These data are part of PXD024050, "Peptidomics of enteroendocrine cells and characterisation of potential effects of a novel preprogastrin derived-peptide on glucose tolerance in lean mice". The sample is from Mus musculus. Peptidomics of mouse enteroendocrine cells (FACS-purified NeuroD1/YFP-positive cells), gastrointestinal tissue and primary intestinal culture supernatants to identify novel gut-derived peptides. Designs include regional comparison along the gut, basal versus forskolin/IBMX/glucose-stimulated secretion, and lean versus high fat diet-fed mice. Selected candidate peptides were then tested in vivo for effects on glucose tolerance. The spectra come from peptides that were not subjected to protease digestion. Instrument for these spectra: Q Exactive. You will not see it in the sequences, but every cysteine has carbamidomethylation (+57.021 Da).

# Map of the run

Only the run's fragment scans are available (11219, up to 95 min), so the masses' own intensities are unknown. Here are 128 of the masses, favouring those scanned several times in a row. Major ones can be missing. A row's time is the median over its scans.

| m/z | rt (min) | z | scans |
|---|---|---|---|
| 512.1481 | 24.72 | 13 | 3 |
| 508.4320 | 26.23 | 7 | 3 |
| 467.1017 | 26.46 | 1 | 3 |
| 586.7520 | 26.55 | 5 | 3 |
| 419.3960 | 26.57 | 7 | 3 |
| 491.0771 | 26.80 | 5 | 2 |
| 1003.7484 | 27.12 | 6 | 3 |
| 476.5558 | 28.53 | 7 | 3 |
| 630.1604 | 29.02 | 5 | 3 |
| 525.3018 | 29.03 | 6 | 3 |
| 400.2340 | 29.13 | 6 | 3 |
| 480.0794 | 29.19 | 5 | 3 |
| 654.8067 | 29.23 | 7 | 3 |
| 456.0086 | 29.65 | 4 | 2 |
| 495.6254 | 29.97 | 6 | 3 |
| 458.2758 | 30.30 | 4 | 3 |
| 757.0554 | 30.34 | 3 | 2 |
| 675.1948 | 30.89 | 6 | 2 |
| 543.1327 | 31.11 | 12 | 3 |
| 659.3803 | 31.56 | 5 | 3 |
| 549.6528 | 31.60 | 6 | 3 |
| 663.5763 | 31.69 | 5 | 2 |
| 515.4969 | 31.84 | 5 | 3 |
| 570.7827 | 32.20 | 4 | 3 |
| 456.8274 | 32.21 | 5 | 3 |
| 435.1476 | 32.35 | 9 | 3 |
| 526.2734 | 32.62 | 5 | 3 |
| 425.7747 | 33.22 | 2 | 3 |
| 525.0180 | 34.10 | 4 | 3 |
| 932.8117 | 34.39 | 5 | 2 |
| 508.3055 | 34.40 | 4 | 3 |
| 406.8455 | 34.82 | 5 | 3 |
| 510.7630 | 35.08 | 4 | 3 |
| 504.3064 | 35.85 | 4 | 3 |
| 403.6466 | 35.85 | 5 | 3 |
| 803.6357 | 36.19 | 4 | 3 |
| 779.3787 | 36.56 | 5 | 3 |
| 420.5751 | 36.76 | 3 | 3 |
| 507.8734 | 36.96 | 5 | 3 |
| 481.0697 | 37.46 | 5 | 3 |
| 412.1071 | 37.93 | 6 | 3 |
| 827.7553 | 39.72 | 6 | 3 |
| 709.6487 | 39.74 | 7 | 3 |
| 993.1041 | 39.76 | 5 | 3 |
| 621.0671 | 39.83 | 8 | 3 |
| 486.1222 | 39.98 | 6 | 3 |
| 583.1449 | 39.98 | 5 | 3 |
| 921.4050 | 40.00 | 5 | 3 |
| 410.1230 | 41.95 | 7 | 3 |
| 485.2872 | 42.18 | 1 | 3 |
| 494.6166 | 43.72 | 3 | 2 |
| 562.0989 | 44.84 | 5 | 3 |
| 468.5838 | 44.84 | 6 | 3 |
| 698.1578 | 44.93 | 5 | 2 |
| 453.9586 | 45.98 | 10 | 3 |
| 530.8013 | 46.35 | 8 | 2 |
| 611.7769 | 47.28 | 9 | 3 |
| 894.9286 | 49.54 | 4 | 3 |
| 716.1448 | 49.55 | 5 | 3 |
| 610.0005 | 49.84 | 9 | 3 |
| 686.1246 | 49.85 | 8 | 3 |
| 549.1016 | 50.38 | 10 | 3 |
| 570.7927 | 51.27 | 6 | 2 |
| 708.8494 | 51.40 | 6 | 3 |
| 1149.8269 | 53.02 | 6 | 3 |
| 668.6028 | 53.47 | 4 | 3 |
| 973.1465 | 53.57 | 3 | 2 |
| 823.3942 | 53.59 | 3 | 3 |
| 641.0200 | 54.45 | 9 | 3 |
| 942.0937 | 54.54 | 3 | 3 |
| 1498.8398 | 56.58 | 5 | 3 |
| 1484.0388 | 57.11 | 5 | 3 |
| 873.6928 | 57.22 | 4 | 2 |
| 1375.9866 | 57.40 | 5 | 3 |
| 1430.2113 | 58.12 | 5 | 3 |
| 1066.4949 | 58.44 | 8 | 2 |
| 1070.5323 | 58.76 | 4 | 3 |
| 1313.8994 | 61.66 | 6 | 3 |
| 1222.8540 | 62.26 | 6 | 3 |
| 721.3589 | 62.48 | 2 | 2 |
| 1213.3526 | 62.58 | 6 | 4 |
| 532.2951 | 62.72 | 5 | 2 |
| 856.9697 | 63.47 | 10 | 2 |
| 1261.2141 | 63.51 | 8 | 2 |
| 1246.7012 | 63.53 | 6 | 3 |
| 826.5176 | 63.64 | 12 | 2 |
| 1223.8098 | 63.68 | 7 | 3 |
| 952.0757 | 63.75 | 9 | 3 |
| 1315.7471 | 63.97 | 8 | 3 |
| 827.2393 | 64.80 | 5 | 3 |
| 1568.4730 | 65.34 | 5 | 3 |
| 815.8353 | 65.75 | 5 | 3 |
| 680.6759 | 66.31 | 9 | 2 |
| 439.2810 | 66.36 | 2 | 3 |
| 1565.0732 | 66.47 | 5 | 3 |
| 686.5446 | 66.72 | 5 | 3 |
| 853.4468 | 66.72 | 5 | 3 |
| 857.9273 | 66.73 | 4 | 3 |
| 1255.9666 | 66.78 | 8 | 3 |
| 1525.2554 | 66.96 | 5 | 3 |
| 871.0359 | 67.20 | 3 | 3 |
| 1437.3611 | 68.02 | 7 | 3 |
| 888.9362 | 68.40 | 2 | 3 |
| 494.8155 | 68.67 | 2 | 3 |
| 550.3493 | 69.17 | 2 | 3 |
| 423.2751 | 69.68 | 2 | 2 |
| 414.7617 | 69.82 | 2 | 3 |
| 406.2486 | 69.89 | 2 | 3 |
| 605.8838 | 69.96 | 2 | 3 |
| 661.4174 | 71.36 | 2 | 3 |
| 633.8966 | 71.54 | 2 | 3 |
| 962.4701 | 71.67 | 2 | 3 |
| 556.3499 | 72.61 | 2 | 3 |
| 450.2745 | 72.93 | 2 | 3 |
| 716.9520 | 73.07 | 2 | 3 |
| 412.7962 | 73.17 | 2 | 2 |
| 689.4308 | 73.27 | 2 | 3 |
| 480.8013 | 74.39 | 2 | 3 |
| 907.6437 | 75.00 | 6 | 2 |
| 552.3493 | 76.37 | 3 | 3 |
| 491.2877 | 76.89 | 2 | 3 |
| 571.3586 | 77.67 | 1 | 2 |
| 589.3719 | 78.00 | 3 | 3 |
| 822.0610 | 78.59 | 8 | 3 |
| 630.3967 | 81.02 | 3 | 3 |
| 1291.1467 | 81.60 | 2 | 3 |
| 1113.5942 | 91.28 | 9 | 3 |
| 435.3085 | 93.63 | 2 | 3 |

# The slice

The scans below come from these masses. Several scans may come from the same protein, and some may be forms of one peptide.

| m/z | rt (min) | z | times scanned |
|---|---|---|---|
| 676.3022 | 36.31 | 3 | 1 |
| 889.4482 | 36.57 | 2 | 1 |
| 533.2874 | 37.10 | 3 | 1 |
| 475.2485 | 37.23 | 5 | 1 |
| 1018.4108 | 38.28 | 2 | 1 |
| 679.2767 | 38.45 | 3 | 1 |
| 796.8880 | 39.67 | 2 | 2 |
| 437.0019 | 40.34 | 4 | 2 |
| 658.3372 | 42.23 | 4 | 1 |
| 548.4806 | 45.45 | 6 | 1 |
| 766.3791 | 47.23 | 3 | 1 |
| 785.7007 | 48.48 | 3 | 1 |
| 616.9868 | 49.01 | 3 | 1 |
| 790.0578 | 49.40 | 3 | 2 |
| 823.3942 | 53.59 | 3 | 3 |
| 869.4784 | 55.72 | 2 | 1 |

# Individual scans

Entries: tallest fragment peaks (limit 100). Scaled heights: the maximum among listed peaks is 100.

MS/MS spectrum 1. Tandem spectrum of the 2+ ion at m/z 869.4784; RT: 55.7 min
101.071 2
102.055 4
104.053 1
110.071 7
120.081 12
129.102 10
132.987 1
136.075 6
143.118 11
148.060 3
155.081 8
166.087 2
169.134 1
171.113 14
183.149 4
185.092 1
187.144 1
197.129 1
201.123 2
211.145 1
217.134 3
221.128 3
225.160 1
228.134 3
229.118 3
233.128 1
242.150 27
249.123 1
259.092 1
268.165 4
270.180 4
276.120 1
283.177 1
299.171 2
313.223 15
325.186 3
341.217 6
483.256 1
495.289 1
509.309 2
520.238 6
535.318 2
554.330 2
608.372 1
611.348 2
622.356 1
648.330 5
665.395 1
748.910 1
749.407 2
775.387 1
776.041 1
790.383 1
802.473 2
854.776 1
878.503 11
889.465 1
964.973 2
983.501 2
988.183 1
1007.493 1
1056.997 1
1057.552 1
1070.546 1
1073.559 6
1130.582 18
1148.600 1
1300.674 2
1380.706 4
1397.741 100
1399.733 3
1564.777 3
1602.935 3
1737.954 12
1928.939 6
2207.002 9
Best hit: IGAVPGIGPSLQKPFQE 99%
Source protein: Vacuole membrane protein 1 (Vmp1, Q99KU0)
Peak assignments: 148.060 [y1+ +E], 276.120 [y2+ +Q], 520.238 [y4+ +PF], 648.330 [y5+ +K], 889.465 [y7+ +LQ], 1073.559 [y9+ +PS], 1130.582 [y10+ +G], 1300.674 [y12+ +GI], 1397.741 [y13+ +P], 748.910 [y14++ +V], 171.113 [b2+ +IG], 242.150 [b3+ +A], 341.217 [b4+ +V], 495.289 [b6+ +PG], 608.372 [b7+ +I], 665.395 [b8+ +G], 259.092 [y2-NH3+], 1380.706 [y13-NH3+], 143.118 [a2+], 313.223 [a4+], 1737.954 [precursor+], 155.081 [int PG], 169.134 [int VP-CO], 185.092 [int PS], 197.129 [int VP], 201.123 [int SL], 228.134 [int GAV], 268.165 [int AVP], 325.186 [int GAVP], 554.330 [int PSLQK], 101.071 [imm(Q)], 102.055 [imm(E)], 120.081 [imm(F)]

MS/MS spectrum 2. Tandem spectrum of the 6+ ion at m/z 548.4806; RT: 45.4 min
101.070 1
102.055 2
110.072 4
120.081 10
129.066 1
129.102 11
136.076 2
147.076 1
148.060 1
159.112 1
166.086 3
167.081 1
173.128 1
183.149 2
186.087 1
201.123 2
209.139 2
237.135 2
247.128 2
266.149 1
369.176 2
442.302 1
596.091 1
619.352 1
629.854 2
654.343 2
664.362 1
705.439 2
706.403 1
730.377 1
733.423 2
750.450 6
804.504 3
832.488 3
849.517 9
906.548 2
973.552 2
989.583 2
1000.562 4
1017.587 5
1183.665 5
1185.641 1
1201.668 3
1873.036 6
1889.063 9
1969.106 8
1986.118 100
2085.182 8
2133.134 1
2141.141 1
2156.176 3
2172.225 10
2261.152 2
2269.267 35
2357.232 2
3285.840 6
Best hit: unassigned

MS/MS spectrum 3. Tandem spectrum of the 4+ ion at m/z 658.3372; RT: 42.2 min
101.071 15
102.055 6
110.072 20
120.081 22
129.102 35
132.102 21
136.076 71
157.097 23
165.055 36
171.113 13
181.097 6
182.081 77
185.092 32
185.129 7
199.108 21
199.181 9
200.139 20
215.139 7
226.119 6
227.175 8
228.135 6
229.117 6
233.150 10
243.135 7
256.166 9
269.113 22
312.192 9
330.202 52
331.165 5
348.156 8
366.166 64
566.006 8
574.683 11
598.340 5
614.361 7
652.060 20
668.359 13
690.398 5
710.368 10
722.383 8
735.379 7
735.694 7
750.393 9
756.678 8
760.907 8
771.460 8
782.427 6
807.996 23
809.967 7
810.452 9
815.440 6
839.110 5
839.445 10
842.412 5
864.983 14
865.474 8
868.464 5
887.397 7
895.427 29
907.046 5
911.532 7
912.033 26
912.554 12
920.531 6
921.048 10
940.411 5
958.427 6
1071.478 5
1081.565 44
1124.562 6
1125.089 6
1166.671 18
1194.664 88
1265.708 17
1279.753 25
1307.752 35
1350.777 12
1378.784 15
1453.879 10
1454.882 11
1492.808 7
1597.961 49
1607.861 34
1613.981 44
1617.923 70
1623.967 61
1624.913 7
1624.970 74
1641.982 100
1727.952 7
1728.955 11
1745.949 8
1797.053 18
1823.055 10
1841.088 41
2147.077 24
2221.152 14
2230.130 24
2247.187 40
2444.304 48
Best hit: VGVFQHGKVEIIANDQGNRTTPSY 99%
Source protein: Heat shock cognate 71 kDa protein (Hspa8, P63017) (or a close relative)
Peak assignments: 182.081 [y1+ +Y], 269.113 [y2+ +S], 366.166 [y3+ +P], 895.427 [y8+], 157.097 [b2+ +VG], 256.166 [b3+ +V], 1194.664 [b11+], 1307.752 [b12+ +I], 1378.784 [b13+ +A], 1607.861 [b15+ +ND], 868.464 [b16++ +Q], 348.156 [y3-H2O+], 129.102 [a2+], 1166.671 [a11+], 1279.753 [a12+], 101.071 [imm(Q)], 102.055 [imm(E)], 110.072 [imm(H)], 120.081 [imm(F)], 136.076 [imm(Y)]

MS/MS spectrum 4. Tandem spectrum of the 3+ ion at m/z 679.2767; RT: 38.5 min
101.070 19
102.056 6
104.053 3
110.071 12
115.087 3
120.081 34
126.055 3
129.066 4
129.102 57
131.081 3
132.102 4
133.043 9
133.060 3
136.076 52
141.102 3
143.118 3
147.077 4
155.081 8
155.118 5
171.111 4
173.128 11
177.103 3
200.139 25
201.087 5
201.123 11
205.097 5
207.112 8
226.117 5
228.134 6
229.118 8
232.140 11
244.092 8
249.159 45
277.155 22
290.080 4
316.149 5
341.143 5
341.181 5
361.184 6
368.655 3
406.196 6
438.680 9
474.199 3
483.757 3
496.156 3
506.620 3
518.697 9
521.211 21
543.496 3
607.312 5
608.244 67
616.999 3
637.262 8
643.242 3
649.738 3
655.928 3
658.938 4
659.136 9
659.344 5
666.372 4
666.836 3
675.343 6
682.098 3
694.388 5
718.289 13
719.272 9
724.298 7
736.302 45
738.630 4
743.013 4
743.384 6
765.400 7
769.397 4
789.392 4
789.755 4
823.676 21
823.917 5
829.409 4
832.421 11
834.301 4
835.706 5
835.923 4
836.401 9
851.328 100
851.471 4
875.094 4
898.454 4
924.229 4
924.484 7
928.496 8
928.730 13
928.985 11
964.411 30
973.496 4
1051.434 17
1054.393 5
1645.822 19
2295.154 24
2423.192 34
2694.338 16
Best hit: YLECASCTSLDQSCERG 99%
Source protein: Urokinase plasminogen activator surface receptor (Plaur, P35456)
Peak assignments: 232.140 [y2+ +RG], 361.184 [y3+ +E], 521.211 [y4+ +C], 608.244 [y5+ +S], 736.302 [y6+ +Q], 368.655 [y6++], 851.328 [y7+ +D], 964.411 [y8+ +L], 1051.434 [y9+ +S], 277.155 [b2+ +YL], 406.196 [b3+ +E], 637.262 [b5+ +CA], 724.298 [b6+ +S], 718.289 [y6-H2O+], 719.272 [y6-NH3+], 834.301 [y7-NH3+], 474.199 [y8-NH3++], 1054.393 [b9-H2O+], 249.159 [a2+], 173.128 [int SL-CO], 201.123 [int SL], 229.118 [int LD], 244.092 [int DQ], 290.080 [int EC], 316.149 [int SLD], 101.070 [imm(Q)], 102.056 [imm(E)], 133.043 [imm(C(cam))], 136.076 [imm(Y)]

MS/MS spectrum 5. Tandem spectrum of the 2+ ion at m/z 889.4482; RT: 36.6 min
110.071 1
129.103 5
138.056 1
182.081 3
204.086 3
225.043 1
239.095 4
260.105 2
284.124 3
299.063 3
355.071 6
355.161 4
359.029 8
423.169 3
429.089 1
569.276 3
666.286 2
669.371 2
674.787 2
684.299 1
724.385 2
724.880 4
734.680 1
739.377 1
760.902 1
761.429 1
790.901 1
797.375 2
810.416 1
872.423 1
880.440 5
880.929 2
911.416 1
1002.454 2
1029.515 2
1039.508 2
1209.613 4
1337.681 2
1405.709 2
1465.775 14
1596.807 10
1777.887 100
Best hit: [Acetyl]-ATSASSHLNKGIKQMY 99%
Source protein: Glutamine synthetase (Glul, P15105)
Peak assignments: 182.081 [y1+ +Y], 569.276 [y4+ +KQM], 739.377 [y6+ +GI], 1405.709 [y12+], 684.299 [b7+], 797.375 [b8+ +L], 911.416 [b9+ +N], 1039.508 [b10+ +K], 1209.613 [b12+ +GI], 669.371 [b13++ +K], 1465.775 [b14+ +Q], 1596.807 [b15+ +M], 423.169 [y3-H2O+], 284.124 [b3-H2O+], 355.161 [b4-H2O+], 666.286 [b7-H2O+], 724.385 [b14-H2O++], 724.880 [b14-NH3++], 880.440 [precursor-H2O++], 880.929 [precursor-NH3++], 1777.887 [precursor+], 110.071 [imm(H)]

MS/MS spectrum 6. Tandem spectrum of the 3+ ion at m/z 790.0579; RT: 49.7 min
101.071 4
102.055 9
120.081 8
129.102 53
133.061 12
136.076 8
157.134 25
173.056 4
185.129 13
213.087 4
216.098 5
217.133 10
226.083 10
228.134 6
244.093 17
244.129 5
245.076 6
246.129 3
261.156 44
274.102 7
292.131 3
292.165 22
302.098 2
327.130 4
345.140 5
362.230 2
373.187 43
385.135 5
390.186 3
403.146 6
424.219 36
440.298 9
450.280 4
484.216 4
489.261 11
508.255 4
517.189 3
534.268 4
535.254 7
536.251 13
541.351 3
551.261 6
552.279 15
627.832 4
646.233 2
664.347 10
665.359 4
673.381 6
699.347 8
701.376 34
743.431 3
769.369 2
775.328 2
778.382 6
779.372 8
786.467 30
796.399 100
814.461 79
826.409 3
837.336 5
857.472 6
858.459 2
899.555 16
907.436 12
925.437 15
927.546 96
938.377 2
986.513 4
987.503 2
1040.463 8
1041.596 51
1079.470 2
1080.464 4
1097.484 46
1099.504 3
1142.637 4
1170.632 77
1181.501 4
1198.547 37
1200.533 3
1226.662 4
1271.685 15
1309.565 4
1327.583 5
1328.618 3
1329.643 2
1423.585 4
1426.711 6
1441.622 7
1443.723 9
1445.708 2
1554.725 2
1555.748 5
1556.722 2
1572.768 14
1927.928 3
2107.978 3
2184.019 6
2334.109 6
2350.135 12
Best hit: AIVRTCLLNETGDEPFQYKN 99%
Source protein: Glutamine synthetase (Glul, P15105)
Peak assignments: 133.061 [y1+ +N], 261.156 [y2+ +K], 424.219 [y3+ +Y], 552.279 [y4+ +Q], 699.347 [y5+ +F], 796.399 [y6+ +P], 925.437 [y7+ +E], 1040.463 [y8+ +D], 1097.484 [y9+ +G], 1198.547 [y10+ +T], 1327.583 [y11+ +E], 1441.622 [y12+ +N], 1554.725 [y13+ +L], 2184.019 [y18+], 185.129 [b2+ +AI], 440.298 [b4+ +VR], 541.351 [b5+ +T], 701.376 [b6+ +C], 814.461 [b7+ +L], 927.546 [b8+ +L], 1041.596 [b9+ +N], 1170.632 [b10+ +E], 1271.685 [b11+ +T], 1443.723 [b13+ +GD], 1572.768 [b14+ +E], 244.129 [y2-NH3+], 534.268 [y4-H2O+], 535.254 [y4-NH3+], 779.372 [y6-NH3+], 390.186 [y6-NH3++], 907.436 [y7-H2O+], 1079.470 [y9-H2O+], 1080.464 [y9-NH3+], 1181.501 [y10-NH3+], 1309.565 [y11-H2O+], 627.832 [b11-NH3++], 1426.711 [b13-NH3+], 1555.748 [b14-NH3+], 778.382 [b14-NH3++], 826.409 [b15-H2O++], 1927.928 [b17-NH3+], 157.134 [a2+], 673.381 [a6+], 786.467 [a7+], 899.555 [a8+], 1142.637 [a10+], 173.056 [int GD], 216.098 [int NE-CO], 226.083 [int NE-H2O], 228.134 [int LN], 244.093 [int NE], 245.076 [int DE], 274.102 [int TGD], 292.131 [int QY], 292.165 [int YK], 302.098 [int GDE], 327.130 [int NET-H2O], 345.140 [int NET], 373.187 [int PFQ], 403.146 [int ETGD], 536.251 [int PFQY], 664.347 [int PFQYK], 101.071 [imm(Q)], 102.055 [imm(E)], 120.081 [imm(F)], 136.076 [imm(Y)]

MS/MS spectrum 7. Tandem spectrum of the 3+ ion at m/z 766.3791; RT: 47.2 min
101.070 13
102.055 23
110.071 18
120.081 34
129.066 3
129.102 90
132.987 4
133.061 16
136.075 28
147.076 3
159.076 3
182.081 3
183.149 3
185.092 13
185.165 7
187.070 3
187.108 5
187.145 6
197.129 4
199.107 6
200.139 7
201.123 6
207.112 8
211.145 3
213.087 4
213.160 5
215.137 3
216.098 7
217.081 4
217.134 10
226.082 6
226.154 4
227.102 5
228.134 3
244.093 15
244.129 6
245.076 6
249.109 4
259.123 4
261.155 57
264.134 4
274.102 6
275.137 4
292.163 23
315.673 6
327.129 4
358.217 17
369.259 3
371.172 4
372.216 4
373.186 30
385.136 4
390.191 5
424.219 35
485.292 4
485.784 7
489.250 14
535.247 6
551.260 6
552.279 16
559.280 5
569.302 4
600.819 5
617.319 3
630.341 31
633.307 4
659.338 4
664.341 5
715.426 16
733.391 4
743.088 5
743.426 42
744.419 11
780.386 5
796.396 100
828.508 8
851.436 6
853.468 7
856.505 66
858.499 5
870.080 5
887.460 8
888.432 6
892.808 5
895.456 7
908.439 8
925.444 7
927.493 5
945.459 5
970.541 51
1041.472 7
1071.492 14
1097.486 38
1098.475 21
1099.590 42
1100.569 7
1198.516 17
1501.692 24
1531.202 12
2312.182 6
Relative to scan 6, the neutral mass is about 71.04 Da lighter. Recurring here: scan 6's y1+, y2+, y3+, y4+, y6+, y7+ and y9+. Moved by the same mass: scan 6's b4+ to 369.259 (b3+ here), b6+ to 630.341 (b5+ here), b7+ to 743.426 (b6+ here), b8+ to 856.505 (b7+ here), b9+ to 970.541 (b8+ here).
Best hit: IVRTCLLNETGDEPFQYKN 99%
Source protein: Glutamine synthetase (Glul, P15105)
Peak assignments: 133.061 [y1+ +N], 261.155 [y2+ +K], 424.219 [y3+ +Y], 552.279 [y4+ +Q], 796.396 [y6+ +PF], 925.444 [y7+ +E], 1097.486 [y9+ +GD], 1198.516 [y10+ +T], 213.160 [b2+ +IV], 369.259 [b3+ +R], 630.341 [b5+ +TC], 315.673 [b5++], 743.426 [b6+ +L], 372.216 [b6++], 856.505 [b7+ +L], 970.541 [b8+ +N], 485.784 [b8++], 1099.590 [b9+ +E], 600.819 [b10++ +T], 244.129 [y2-NH3+], 535.247 [y4-NH3+], 390.191 [y6-NH3++], 185.165 [a2+], 715.426 [a6+], 828.508 [a7+], 159.076 [int TG], 199.107 [int EP-CO], 200.139 [int LN-CO], 216.098 [int NE-CO], 217.081 [int DE-CO], 226.082 [int NE-H2O], 227.102 [int EP], 228.134 [int LN], 244.093 [int NE], 245.076 [int DE], 274.102 [int TGD], 292.163 [int YK], 373.186 [int PFQ], 664.341 [int PFQYK], 101.070 [imm(Q)], 102.055 [imm(E)], 120.081 [imm(F)], 136.075 [imm(Y)]

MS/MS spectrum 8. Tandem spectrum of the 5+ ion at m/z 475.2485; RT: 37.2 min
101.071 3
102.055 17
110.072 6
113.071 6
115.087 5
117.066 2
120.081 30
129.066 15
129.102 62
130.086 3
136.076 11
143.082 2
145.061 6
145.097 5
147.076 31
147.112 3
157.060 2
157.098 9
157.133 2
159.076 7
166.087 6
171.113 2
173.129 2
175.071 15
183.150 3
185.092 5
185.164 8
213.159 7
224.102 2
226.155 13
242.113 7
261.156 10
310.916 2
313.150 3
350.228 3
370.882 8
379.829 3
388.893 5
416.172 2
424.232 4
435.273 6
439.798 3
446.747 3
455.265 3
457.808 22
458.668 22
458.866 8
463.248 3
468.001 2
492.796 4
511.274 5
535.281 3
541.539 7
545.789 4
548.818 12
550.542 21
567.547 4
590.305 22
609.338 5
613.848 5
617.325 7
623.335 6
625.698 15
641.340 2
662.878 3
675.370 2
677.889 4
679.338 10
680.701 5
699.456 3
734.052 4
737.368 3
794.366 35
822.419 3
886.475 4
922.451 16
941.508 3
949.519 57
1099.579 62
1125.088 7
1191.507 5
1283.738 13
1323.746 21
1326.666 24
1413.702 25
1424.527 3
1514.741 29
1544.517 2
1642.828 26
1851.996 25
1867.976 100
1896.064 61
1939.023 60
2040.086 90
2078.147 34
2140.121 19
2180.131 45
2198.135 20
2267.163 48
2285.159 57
Best hit: SSGTTAPKKTSFGSLKDEDRIF 99%
Source protein: NADH dehydrogenase [ubiquinone] flavoprotein 1, mitochondrial (Ndufv1, Q91YT0)
Peak assignments: 166.087 [y1+ +F], 435.273 [y3+ +RI], 679.338 [y5+ +ED], 794.366 [y6+ +D], 922.451 [y7+ +K], 590.305 [y10++ +GSL], 1326.666 [y11+ +F], 1413.702 [y12+ +S], 1514.741 [y13+ +T], 1642.828 [y14+ +K], 1867.976 [y16+ +PK], 623.335 [y16+++], 1939.023 [y17+ +A], 2040.086 [y18+ +T], 680.701 [y18+++], 2198.135 [y20+ +GT], 1099.579 [y20++], 2285.159 [y21+ +S], 175.071 [b2+ +SS], 2180.131 [y20-H2O+], 2267.163 [y21-H2O+], 157.060 [b2-H2O+], 416.172 [b5-H2O+], 941.508 [b10-H2O+], 147.076 [a2+], 117.066 [int SG-CO], 145.061 [int SG], 159.076 [int GT], 226.155 [int PK], 102.055 [imm(E)], 120.081 [imm(F)]

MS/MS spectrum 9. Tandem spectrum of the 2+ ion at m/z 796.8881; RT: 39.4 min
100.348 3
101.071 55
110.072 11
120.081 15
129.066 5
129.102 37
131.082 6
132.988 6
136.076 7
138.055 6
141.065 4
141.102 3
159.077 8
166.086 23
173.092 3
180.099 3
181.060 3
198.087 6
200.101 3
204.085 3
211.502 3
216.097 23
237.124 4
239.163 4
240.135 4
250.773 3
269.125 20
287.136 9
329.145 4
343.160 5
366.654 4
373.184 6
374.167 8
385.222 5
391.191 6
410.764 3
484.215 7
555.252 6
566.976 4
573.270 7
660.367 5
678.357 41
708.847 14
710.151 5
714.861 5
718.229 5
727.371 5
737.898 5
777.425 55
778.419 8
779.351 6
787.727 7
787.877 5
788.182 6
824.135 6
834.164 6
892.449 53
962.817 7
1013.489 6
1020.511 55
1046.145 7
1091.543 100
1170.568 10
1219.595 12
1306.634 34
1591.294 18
Best hit: ASQSQAQDVRVEGAF 99%
Source protein: Isocitrate dehydrogenase [NAD] subunit, mitochondrial (Idh3b, Q91VA7)
Peak assignments: 166.086 [y1+ +F], 237.124 [y2+ +A], 678.357 [y6+], 777.425 [y7+ +V], 892.449 [y8+ +D], 1020.511 [y9+ +Q], 1091.543 [y10+ +A], 1219.595 [y11+ +Q], 1306.634 [y12+ +S], 159.077 [b2+ +AS], 287.136 [b3+ +Q], 374.167 [b4+ +S], 573.270 [b6+ +QA], 1170.568 [b11+], 708.847 [y13-H2O++], 141.065 [b2-H2O+], 269.125 [b3-H2O+], 484.215 [b5-H2O+], 555.252 [b6-H2O+], 131.082 [a2+], 787.877 [precursor-H2O++], 129.066 [int GA], 198.087 [int SQ-H2O], 200.101 [int QA], 216.097 [int SQ], 343.160 [int QDV], 385.222 [int RVE], 101.071 [imm(Q)], 120.081 [imm(F)]

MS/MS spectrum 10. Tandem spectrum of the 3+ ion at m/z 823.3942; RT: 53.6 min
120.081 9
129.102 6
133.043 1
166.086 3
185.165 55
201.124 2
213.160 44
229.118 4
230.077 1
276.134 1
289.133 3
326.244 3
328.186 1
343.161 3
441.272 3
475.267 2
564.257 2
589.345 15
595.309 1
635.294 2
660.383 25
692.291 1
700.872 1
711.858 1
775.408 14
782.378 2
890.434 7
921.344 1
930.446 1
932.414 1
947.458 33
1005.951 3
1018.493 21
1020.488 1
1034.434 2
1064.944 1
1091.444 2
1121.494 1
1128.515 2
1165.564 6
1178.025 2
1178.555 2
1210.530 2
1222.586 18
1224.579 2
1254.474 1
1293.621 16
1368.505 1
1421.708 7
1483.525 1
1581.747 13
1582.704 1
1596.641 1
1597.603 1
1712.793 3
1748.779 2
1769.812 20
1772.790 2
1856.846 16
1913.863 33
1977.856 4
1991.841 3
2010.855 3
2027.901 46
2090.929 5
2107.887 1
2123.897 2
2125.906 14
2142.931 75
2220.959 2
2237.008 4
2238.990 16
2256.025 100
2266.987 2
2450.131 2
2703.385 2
Best hit: LVIDNGSGMCKAGFAGDDAPRAVF 99%
Source protein: Actin, cytoplasmic 2 (Actg1, P63260)
Peak assignments: 166.086 [y1+ +F], 589.345 [y5+], 660.383 [y6+ +A], 775.408 [y7+ +D], 890.434 [y8+ +D], 947.458 [y9+ +G], 1018.493 [y10+ +A], 1165.564 [y11+ +F], 1222.586 [y12+ +G], 1293.621 [y13+ +A], 1421.708 [y14+ +K], 1581.747 [y15+ +C], 1712.793 [y16+ +M], 1769.812 [y17+ +G], 1856.846 [y18+ +S], 1913.863 [y19+ +G], 2027.901 [y20+ +N], 2142.931 [y21+ +D], 2256.025 [y22+ +I], 1128.515 [y22++], 213.160 [b2+ +LV], 326.244 [b3+ +I], 441.272 [b4+ +D], 475.267 [y4-NH3+], 782.378 [y15-H2O++], 1005.951 [y20-NH3++], 2125.906 [y21-NH3+], 2238.990 [y22-NH3+], 595.309 [b6-NH3+], 185.165 [a2+], 201.124 [int ID-CO], 229.118 [int ID], 230.077 [int DN], 276.134 [int AGF], 289.133 [int CK], 328.186 [int VID], 343.161 [int IDN], 120.081 [imm(F)], 133.043 [imm(C(cam))]

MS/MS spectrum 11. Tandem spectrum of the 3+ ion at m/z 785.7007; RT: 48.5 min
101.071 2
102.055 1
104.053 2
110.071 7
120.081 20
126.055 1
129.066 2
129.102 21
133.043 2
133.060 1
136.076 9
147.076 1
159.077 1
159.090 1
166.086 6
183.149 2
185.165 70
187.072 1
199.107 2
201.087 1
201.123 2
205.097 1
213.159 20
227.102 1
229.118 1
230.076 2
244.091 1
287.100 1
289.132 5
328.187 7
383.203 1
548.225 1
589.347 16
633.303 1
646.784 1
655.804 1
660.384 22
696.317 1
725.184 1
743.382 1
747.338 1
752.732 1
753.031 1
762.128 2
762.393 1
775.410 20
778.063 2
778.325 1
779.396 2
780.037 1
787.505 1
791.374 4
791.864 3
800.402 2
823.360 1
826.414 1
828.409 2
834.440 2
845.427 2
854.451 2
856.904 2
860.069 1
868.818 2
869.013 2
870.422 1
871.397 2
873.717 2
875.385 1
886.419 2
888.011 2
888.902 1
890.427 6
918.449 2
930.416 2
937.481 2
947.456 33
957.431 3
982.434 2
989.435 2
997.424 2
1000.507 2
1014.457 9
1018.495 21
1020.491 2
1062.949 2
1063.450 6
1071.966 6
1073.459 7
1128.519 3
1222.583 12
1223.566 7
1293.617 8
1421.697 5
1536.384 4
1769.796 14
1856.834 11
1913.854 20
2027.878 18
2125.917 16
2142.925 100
Compared with scan 10, this peptide measures about 113.08 Da lighter. The peaks in common include that scan's y13+, y14+, y17+, y18+, y19+, y20+, y21+ and y22++. Shifted by that mass: that scan's b3+ to 213.159 (b2+ here), b4+ to 328.187 (b3+ here).
Best hit: VIDNGSGMCKAGFAGDDAPRAVF 99%
Source protein: Actin, cytoplasmic 2 (Actg1, P63260)
Peak assignments: 166.086 [y1+ +F], 589.347 [y5+], 660.384 [y6+ +A], 775.410 [y7+ +D], 890.427 [y8+ +D], 947.456 [y9+ +G], 1018.495 [y10+ +A], 1222.583 [y12+ +GF], 1293.617 [y13+ +A], 1421.697 [y14+ +K], 791.374 [y15++ +C], 856.904 [y16++ +M], 1769.796 [y17+ +G], 1856.834 [y18+ +S], 1913.854 [y19+ +G], 957.431 [y19++], 2027.878 [y20+ +N], 1014.457 [y20++], 2142.925 [y21+ +D], 1071.966 [y21++], 1128.519 [y22++ +I], 213.159 [b2+ +VI], 328.187 [b3+ +D], 930.416 [y9-NH3+], 2125.917 [y21-NH3+], 1062.949 [y21-H2O++], 1063.450 [y21-NH3++], 696.317 [b14-NH3++], 185.165 [a2+], 101.071 [int AG-CO], 129.066 [int AG], 159.077 [int DA-CO], 187.072 [int DA], 201.123 [int ID-CO], 205.097 [int GF], 229.118 [int ID], 230.076 [int DN], 244.091 [int AGD], 287.100 [int DNG], 289.132 [int CK], 104.053 [imm(M)], 120.081 [imm(F)], 133.043 [imm(C(cam))]

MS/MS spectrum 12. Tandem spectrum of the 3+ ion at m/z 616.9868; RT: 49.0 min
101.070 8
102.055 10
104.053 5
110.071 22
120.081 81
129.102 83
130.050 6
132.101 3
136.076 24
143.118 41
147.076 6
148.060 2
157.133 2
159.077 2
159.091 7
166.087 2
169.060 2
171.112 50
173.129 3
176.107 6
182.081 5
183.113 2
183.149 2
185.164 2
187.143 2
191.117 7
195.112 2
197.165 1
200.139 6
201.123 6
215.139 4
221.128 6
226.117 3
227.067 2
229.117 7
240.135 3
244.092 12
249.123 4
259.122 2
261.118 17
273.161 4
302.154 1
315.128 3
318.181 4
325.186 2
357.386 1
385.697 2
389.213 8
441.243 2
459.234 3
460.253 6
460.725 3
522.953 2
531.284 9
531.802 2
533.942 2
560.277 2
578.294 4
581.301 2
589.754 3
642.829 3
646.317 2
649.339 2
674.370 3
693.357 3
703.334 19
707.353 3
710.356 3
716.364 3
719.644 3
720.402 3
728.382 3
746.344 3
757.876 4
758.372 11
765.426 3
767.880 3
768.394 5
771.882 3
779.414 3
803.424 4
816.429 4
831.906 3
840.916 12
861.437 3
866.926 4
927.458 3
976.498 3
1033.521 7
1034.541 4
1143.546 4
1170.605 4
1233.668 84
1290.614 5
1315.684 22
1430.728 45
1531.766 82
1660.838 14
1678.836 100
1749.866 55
Best hit: VAFTDTERLIGDAAKNQ 99%
Source protein: Heat shock cognate 71 kDa protein (Hspa8, P63017) (or a close relative)
Peak assignments: 147.076 [y1+ +Q], 261.118 [y2+ +N], 389.213 [y3+ +K], 195.112 [y3++], 460.253 [y4+ +A], 531.284 [y5+ +A], 646.317 [y6+ +D], 703.334 [y7+ +G], 816.429 [y8+ +I], 1315.684 [y12+], 1430.728 [y13+ +D], 1531.766 [y14+ +T], 1678.836 [y15+ +F], 1749.866 [y16+ +A], 171.112 [b2+ +VA], 318.181 [b3+ +F], 460.725 [b8++], 1033.521 [b9+ +L], 130.050 [y1-NH3+], 244.092 [y2-NH3+], 649.339 [y12-H2O++], 707.353 [y13-NH3++], 757.876 [y14-NH3++], 1660.838 [y15-H2O+], 866.926 [y16-NH3++], 746.344 [b7-H2O+], 143.118 [a2+], 200.139 [int AK], 221.128 [int FT-CO], 249.123 [int FT], 315.128 [int GDAA], 101.070 [imm(Q)], 102.055 [imm(E)], 120.081 [imm(F)]

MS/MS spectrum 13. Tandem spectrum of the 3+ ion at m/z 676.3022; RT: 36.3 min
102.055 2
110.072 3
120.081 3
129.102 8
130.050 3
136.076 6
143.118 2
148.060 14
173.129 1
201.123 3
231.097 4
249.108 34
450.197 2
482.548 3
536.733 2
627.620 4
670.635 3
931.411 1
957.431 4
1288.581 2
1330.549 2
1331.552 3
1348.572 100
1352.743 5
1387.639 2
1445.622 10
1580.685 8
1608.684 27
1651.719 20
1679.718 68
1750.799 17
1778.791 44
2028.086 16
Best hit: FEDRRPSANCDPYAVTE 90%
Source protein: Glutamine synthetase (Glul, P15105)
Peak assignments: 148.060 [y1+ +E], 249.108 [y2+ +T], 1348.572 [b11+], 1445.622 [b12+ +P], 1608.684 [b13+ +Y], 1679.718 [b14+ +A], 1778.791 [b15+ +V], 130.050 [y1-H2O+], 231.097 [y2-H2O+], 1330.549 [b11-H2O+], 1331.552 [b11-NH3+], 931.411 [b16-H2O++], 1580.685 [a13+], 1651.719 [a14+], 1750.799 [a15+], 173.129 [int VT-CO], 201.123 [int VT], 102.055 [imm(E)], 120.081 [imm(F)], 136.076 [imm(Y)]

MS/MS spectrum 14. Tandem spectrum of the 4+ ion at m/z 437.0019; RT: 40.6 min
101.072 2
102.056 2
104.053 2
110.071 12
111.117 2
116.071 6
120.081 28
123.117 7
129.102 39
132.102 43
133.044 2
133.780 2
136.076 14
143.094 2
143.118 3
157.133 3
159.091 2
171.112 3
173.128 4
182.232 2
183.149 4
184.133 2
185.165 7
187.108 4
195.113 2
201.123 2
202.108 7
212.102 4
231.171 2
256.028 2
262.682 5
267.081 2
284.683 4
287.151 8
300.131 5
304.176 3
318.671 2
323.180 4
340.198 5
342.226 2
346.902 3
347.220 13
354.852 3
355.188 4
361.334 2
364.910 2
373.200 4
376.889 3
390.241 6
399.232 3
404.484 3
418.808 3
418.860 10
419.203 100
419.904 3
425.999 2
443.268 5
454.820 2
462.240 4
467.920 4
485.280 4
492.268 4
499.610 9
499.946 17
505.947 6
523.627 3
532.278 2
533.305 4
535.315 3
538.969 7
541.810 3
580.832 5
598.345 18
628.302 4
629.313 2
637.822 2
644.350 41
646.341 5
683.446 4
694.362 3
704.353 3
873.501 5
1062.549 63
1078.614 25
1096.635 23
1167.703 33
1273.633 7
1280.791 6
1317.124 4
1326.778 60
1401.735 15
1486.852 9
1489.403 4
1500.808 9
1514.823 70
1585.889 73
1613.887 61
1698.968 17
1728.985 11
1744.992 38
Best hit: FRDPFRKDPNKLVL 99%
Source protein: Glutamine synthetase (Glul, P15105)
Peak assignments: 132.102 [y1+ +L], 231.171 [y2+ +V], 683.446 [y6+], 342.226 [y6++], 1326.778 [y11+], 533.305 [y13+++ +RD], 304.176 [b2+ +FR], 419.203 [b3+ +D], 1062.549 [b8+], 354.852 [b8+++], 1273.633 [b10+ +PN], 1401.735 [b11+ +K], 467.920 [b11+++], 1514.823 [b12+ +L], 1613.887 [b13+ +V], 287.151 [b2-NH3+], 1585.889 [a13+], 1744.992 [precursor+], 212.102 [int PN], 340.198 [int PNK], 644.350 [int PFRKD], 120.081 [imm(F)]

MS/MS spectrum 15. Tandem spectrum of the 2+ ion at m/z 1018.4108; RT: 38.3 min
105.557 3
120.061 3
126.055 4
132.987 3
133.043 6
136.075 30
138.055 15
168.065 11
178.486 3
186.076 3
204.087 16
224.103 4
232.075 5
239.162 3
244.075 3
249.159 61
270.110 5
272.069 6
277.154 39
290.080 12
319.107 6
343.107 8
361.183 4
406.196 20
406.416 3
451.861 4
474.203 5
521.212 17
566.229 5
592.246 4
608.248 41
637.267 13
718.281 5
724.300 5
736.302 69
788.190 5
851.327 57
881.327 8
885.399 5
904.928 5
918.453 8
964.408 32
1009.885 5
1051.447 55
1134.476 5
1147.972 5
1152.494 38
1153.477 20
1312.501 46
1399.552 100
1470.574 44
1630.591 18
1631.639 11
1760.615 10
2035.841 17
The same neutral mass as scan 4, in a different charge state and at about the same time. Recurring here: scan 4's b6+, y3+, y4+, y5+, y6+, y7+, y8+ and y9+.
Best hit: YLECASCTSLDQSCERG 99%
Source protein: Urokinase plasminogen activator surface receptor (Plaur, P35456)
Peak assignments: 361.183 [y3+ +ERG], 521.212 [y4+ +C], 608.248 [y5+ +S], 736.302 [y6+ +Q], 851.327 [y7+ +D], 964.408 [y8+ +L], 1051.447 [y9+ +S], 1152.494 [y10+ +T], 1312.501 [y11+ +C], 1399.552 [y12+ +S], 1470.574 [y13+ +A], 277.154 [b2+ +YL], 406.196 [b3+ +E], 566.229 [b4+ +C], 637.267 [b5+ +A], 724.300 [b6+ +S], 718.281 [y6-H2O+], 474.203 [y8-NH3++], 1134.476 [y10-H2O+], 249.159 [a2+], 1009.885 [precursor-NH3++], 232.075 [int CA], 272.069 [int EC-H2O], 290.080 [int EC], 319.107 [int CAS], 133.043 [imm(C(cam))], 136.075 [imm(Y)]

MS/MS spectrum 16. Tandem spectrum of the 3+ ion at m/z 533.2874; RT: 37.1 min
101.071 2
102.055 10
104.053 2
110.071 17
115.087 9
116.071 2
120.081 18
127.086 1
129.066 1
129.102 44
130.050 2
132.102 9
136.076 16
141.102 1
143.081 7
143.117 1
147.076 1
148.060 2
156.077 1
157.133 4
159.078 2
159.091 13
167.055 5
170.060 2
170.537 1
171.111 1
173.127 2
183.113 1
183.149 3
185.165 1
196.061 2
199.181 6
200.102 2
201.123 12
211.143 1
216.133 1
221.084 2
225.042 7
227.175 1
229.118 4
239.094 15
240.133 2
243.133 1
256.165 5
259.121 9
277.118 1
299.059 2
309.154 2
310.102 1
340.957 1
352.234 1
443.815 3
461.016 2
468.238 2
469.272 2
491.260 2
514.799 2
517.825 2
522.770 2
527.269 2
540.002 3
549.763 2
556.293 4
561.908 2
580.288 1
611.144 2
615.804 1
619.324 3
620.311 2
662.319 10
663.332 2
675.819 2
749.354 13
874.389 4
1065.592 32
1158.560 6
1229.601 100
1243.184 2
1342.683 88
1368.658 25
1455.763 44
Best hit: AAIIAQRPDNPREF 90%
Source protein: Drebrin (Dbn1, Q9QXS6)
Peak assignments: 662.319 [y5+], 1158.560 [y9+], 1229.601 [y10+ +A], 1342.683 [y11+ +I], 1455.763 [y12+ +I], 143.081 [b2+ +AA], 256.165 [b3+ +I], 277.118 [y2-H2O+], 663.332 [y11-NH3++], 115.087 [a2+], 199.181 [int II-CO], 200.102 [int AQ], 227.175 [int II], 101.071 [imm(Q)], 102.055 [imm(E)], 120.081 [imm(F)]

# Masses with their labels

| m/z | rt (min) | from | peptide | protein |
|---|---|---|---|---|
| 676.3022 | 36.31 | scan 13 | FEDRRPSANCDPYAVTE | Glul |
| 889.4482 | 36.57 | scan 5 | [Acetyl]-ATSASSHLNKGIKQMY | Glul |
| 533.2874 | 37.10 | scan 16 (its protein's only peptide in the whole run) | AAIIAQRPDNPREF | Dbn1 (rests on one peptide) |
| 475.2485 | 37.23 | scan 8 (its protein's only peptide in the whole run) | SSGTTAPKKTSFGSLKDEDRIF | Ndufv1 (rests on one peptide) |
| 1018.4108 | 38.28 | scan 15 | YLECASCTSLDQSCERG | Plaur |
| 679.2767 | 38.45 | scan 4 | YLECASCTSLDQSCERG | Plaur |
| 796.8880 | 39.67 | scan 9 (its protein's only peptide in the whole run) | ASQSQAQDVRVEGAF | Idh3b (rests on one peptide) |
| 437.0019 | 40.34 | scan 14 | FRDPFRKDPNKLVL | Glul |
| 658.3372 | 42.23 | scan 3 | VGVFQHGKVEIIANDQGNRTTPSY | Hspa8 (or a close relative) |
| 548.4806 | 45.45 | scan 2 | no label | - |
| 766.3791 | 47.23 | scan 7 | IVRTCLLNETGDEPFQYKN | Glul |
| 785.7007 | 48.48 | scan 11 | VIDNGSGMCKAGFAGDDAPRAVF | Actg1 |
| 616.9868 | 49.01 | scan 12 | VAFTDTERLIGDAAKNQ | Hspa8 (or a close relative) |
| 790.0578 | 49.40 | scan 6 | AIVRTCLLNETGDEPFQYKN | Glul |
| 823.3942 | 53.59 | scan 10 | LVIDNGSGMCKAGFAGDDAPRAVF | Actg1 |
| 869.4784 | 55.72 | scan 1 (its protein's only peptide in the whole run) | IGAVPGIGPSLQKPFQE | Vmp1 (rests on one peptide) |

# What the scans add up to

- Scans 3 and 12: 2 peptides of Heat shock cognate 71 kDa protein (Hspa8, P63017). These scans cover residues 18-58 of its 646 residues. Each could also come from a close relative.
- Scans 5, 6, 7, 13 and 14: 5 peptides of Glutamine synthetase (Glul, P15105). These scans cover residues 2-17, 85-98 and 337-373 of its 373 residues.
- Scans 10 and 11: 2 peptides of Actin, cytoplasmic 2 (Actg1, P63260). These scans cover residues 8-31 of its 375 residues.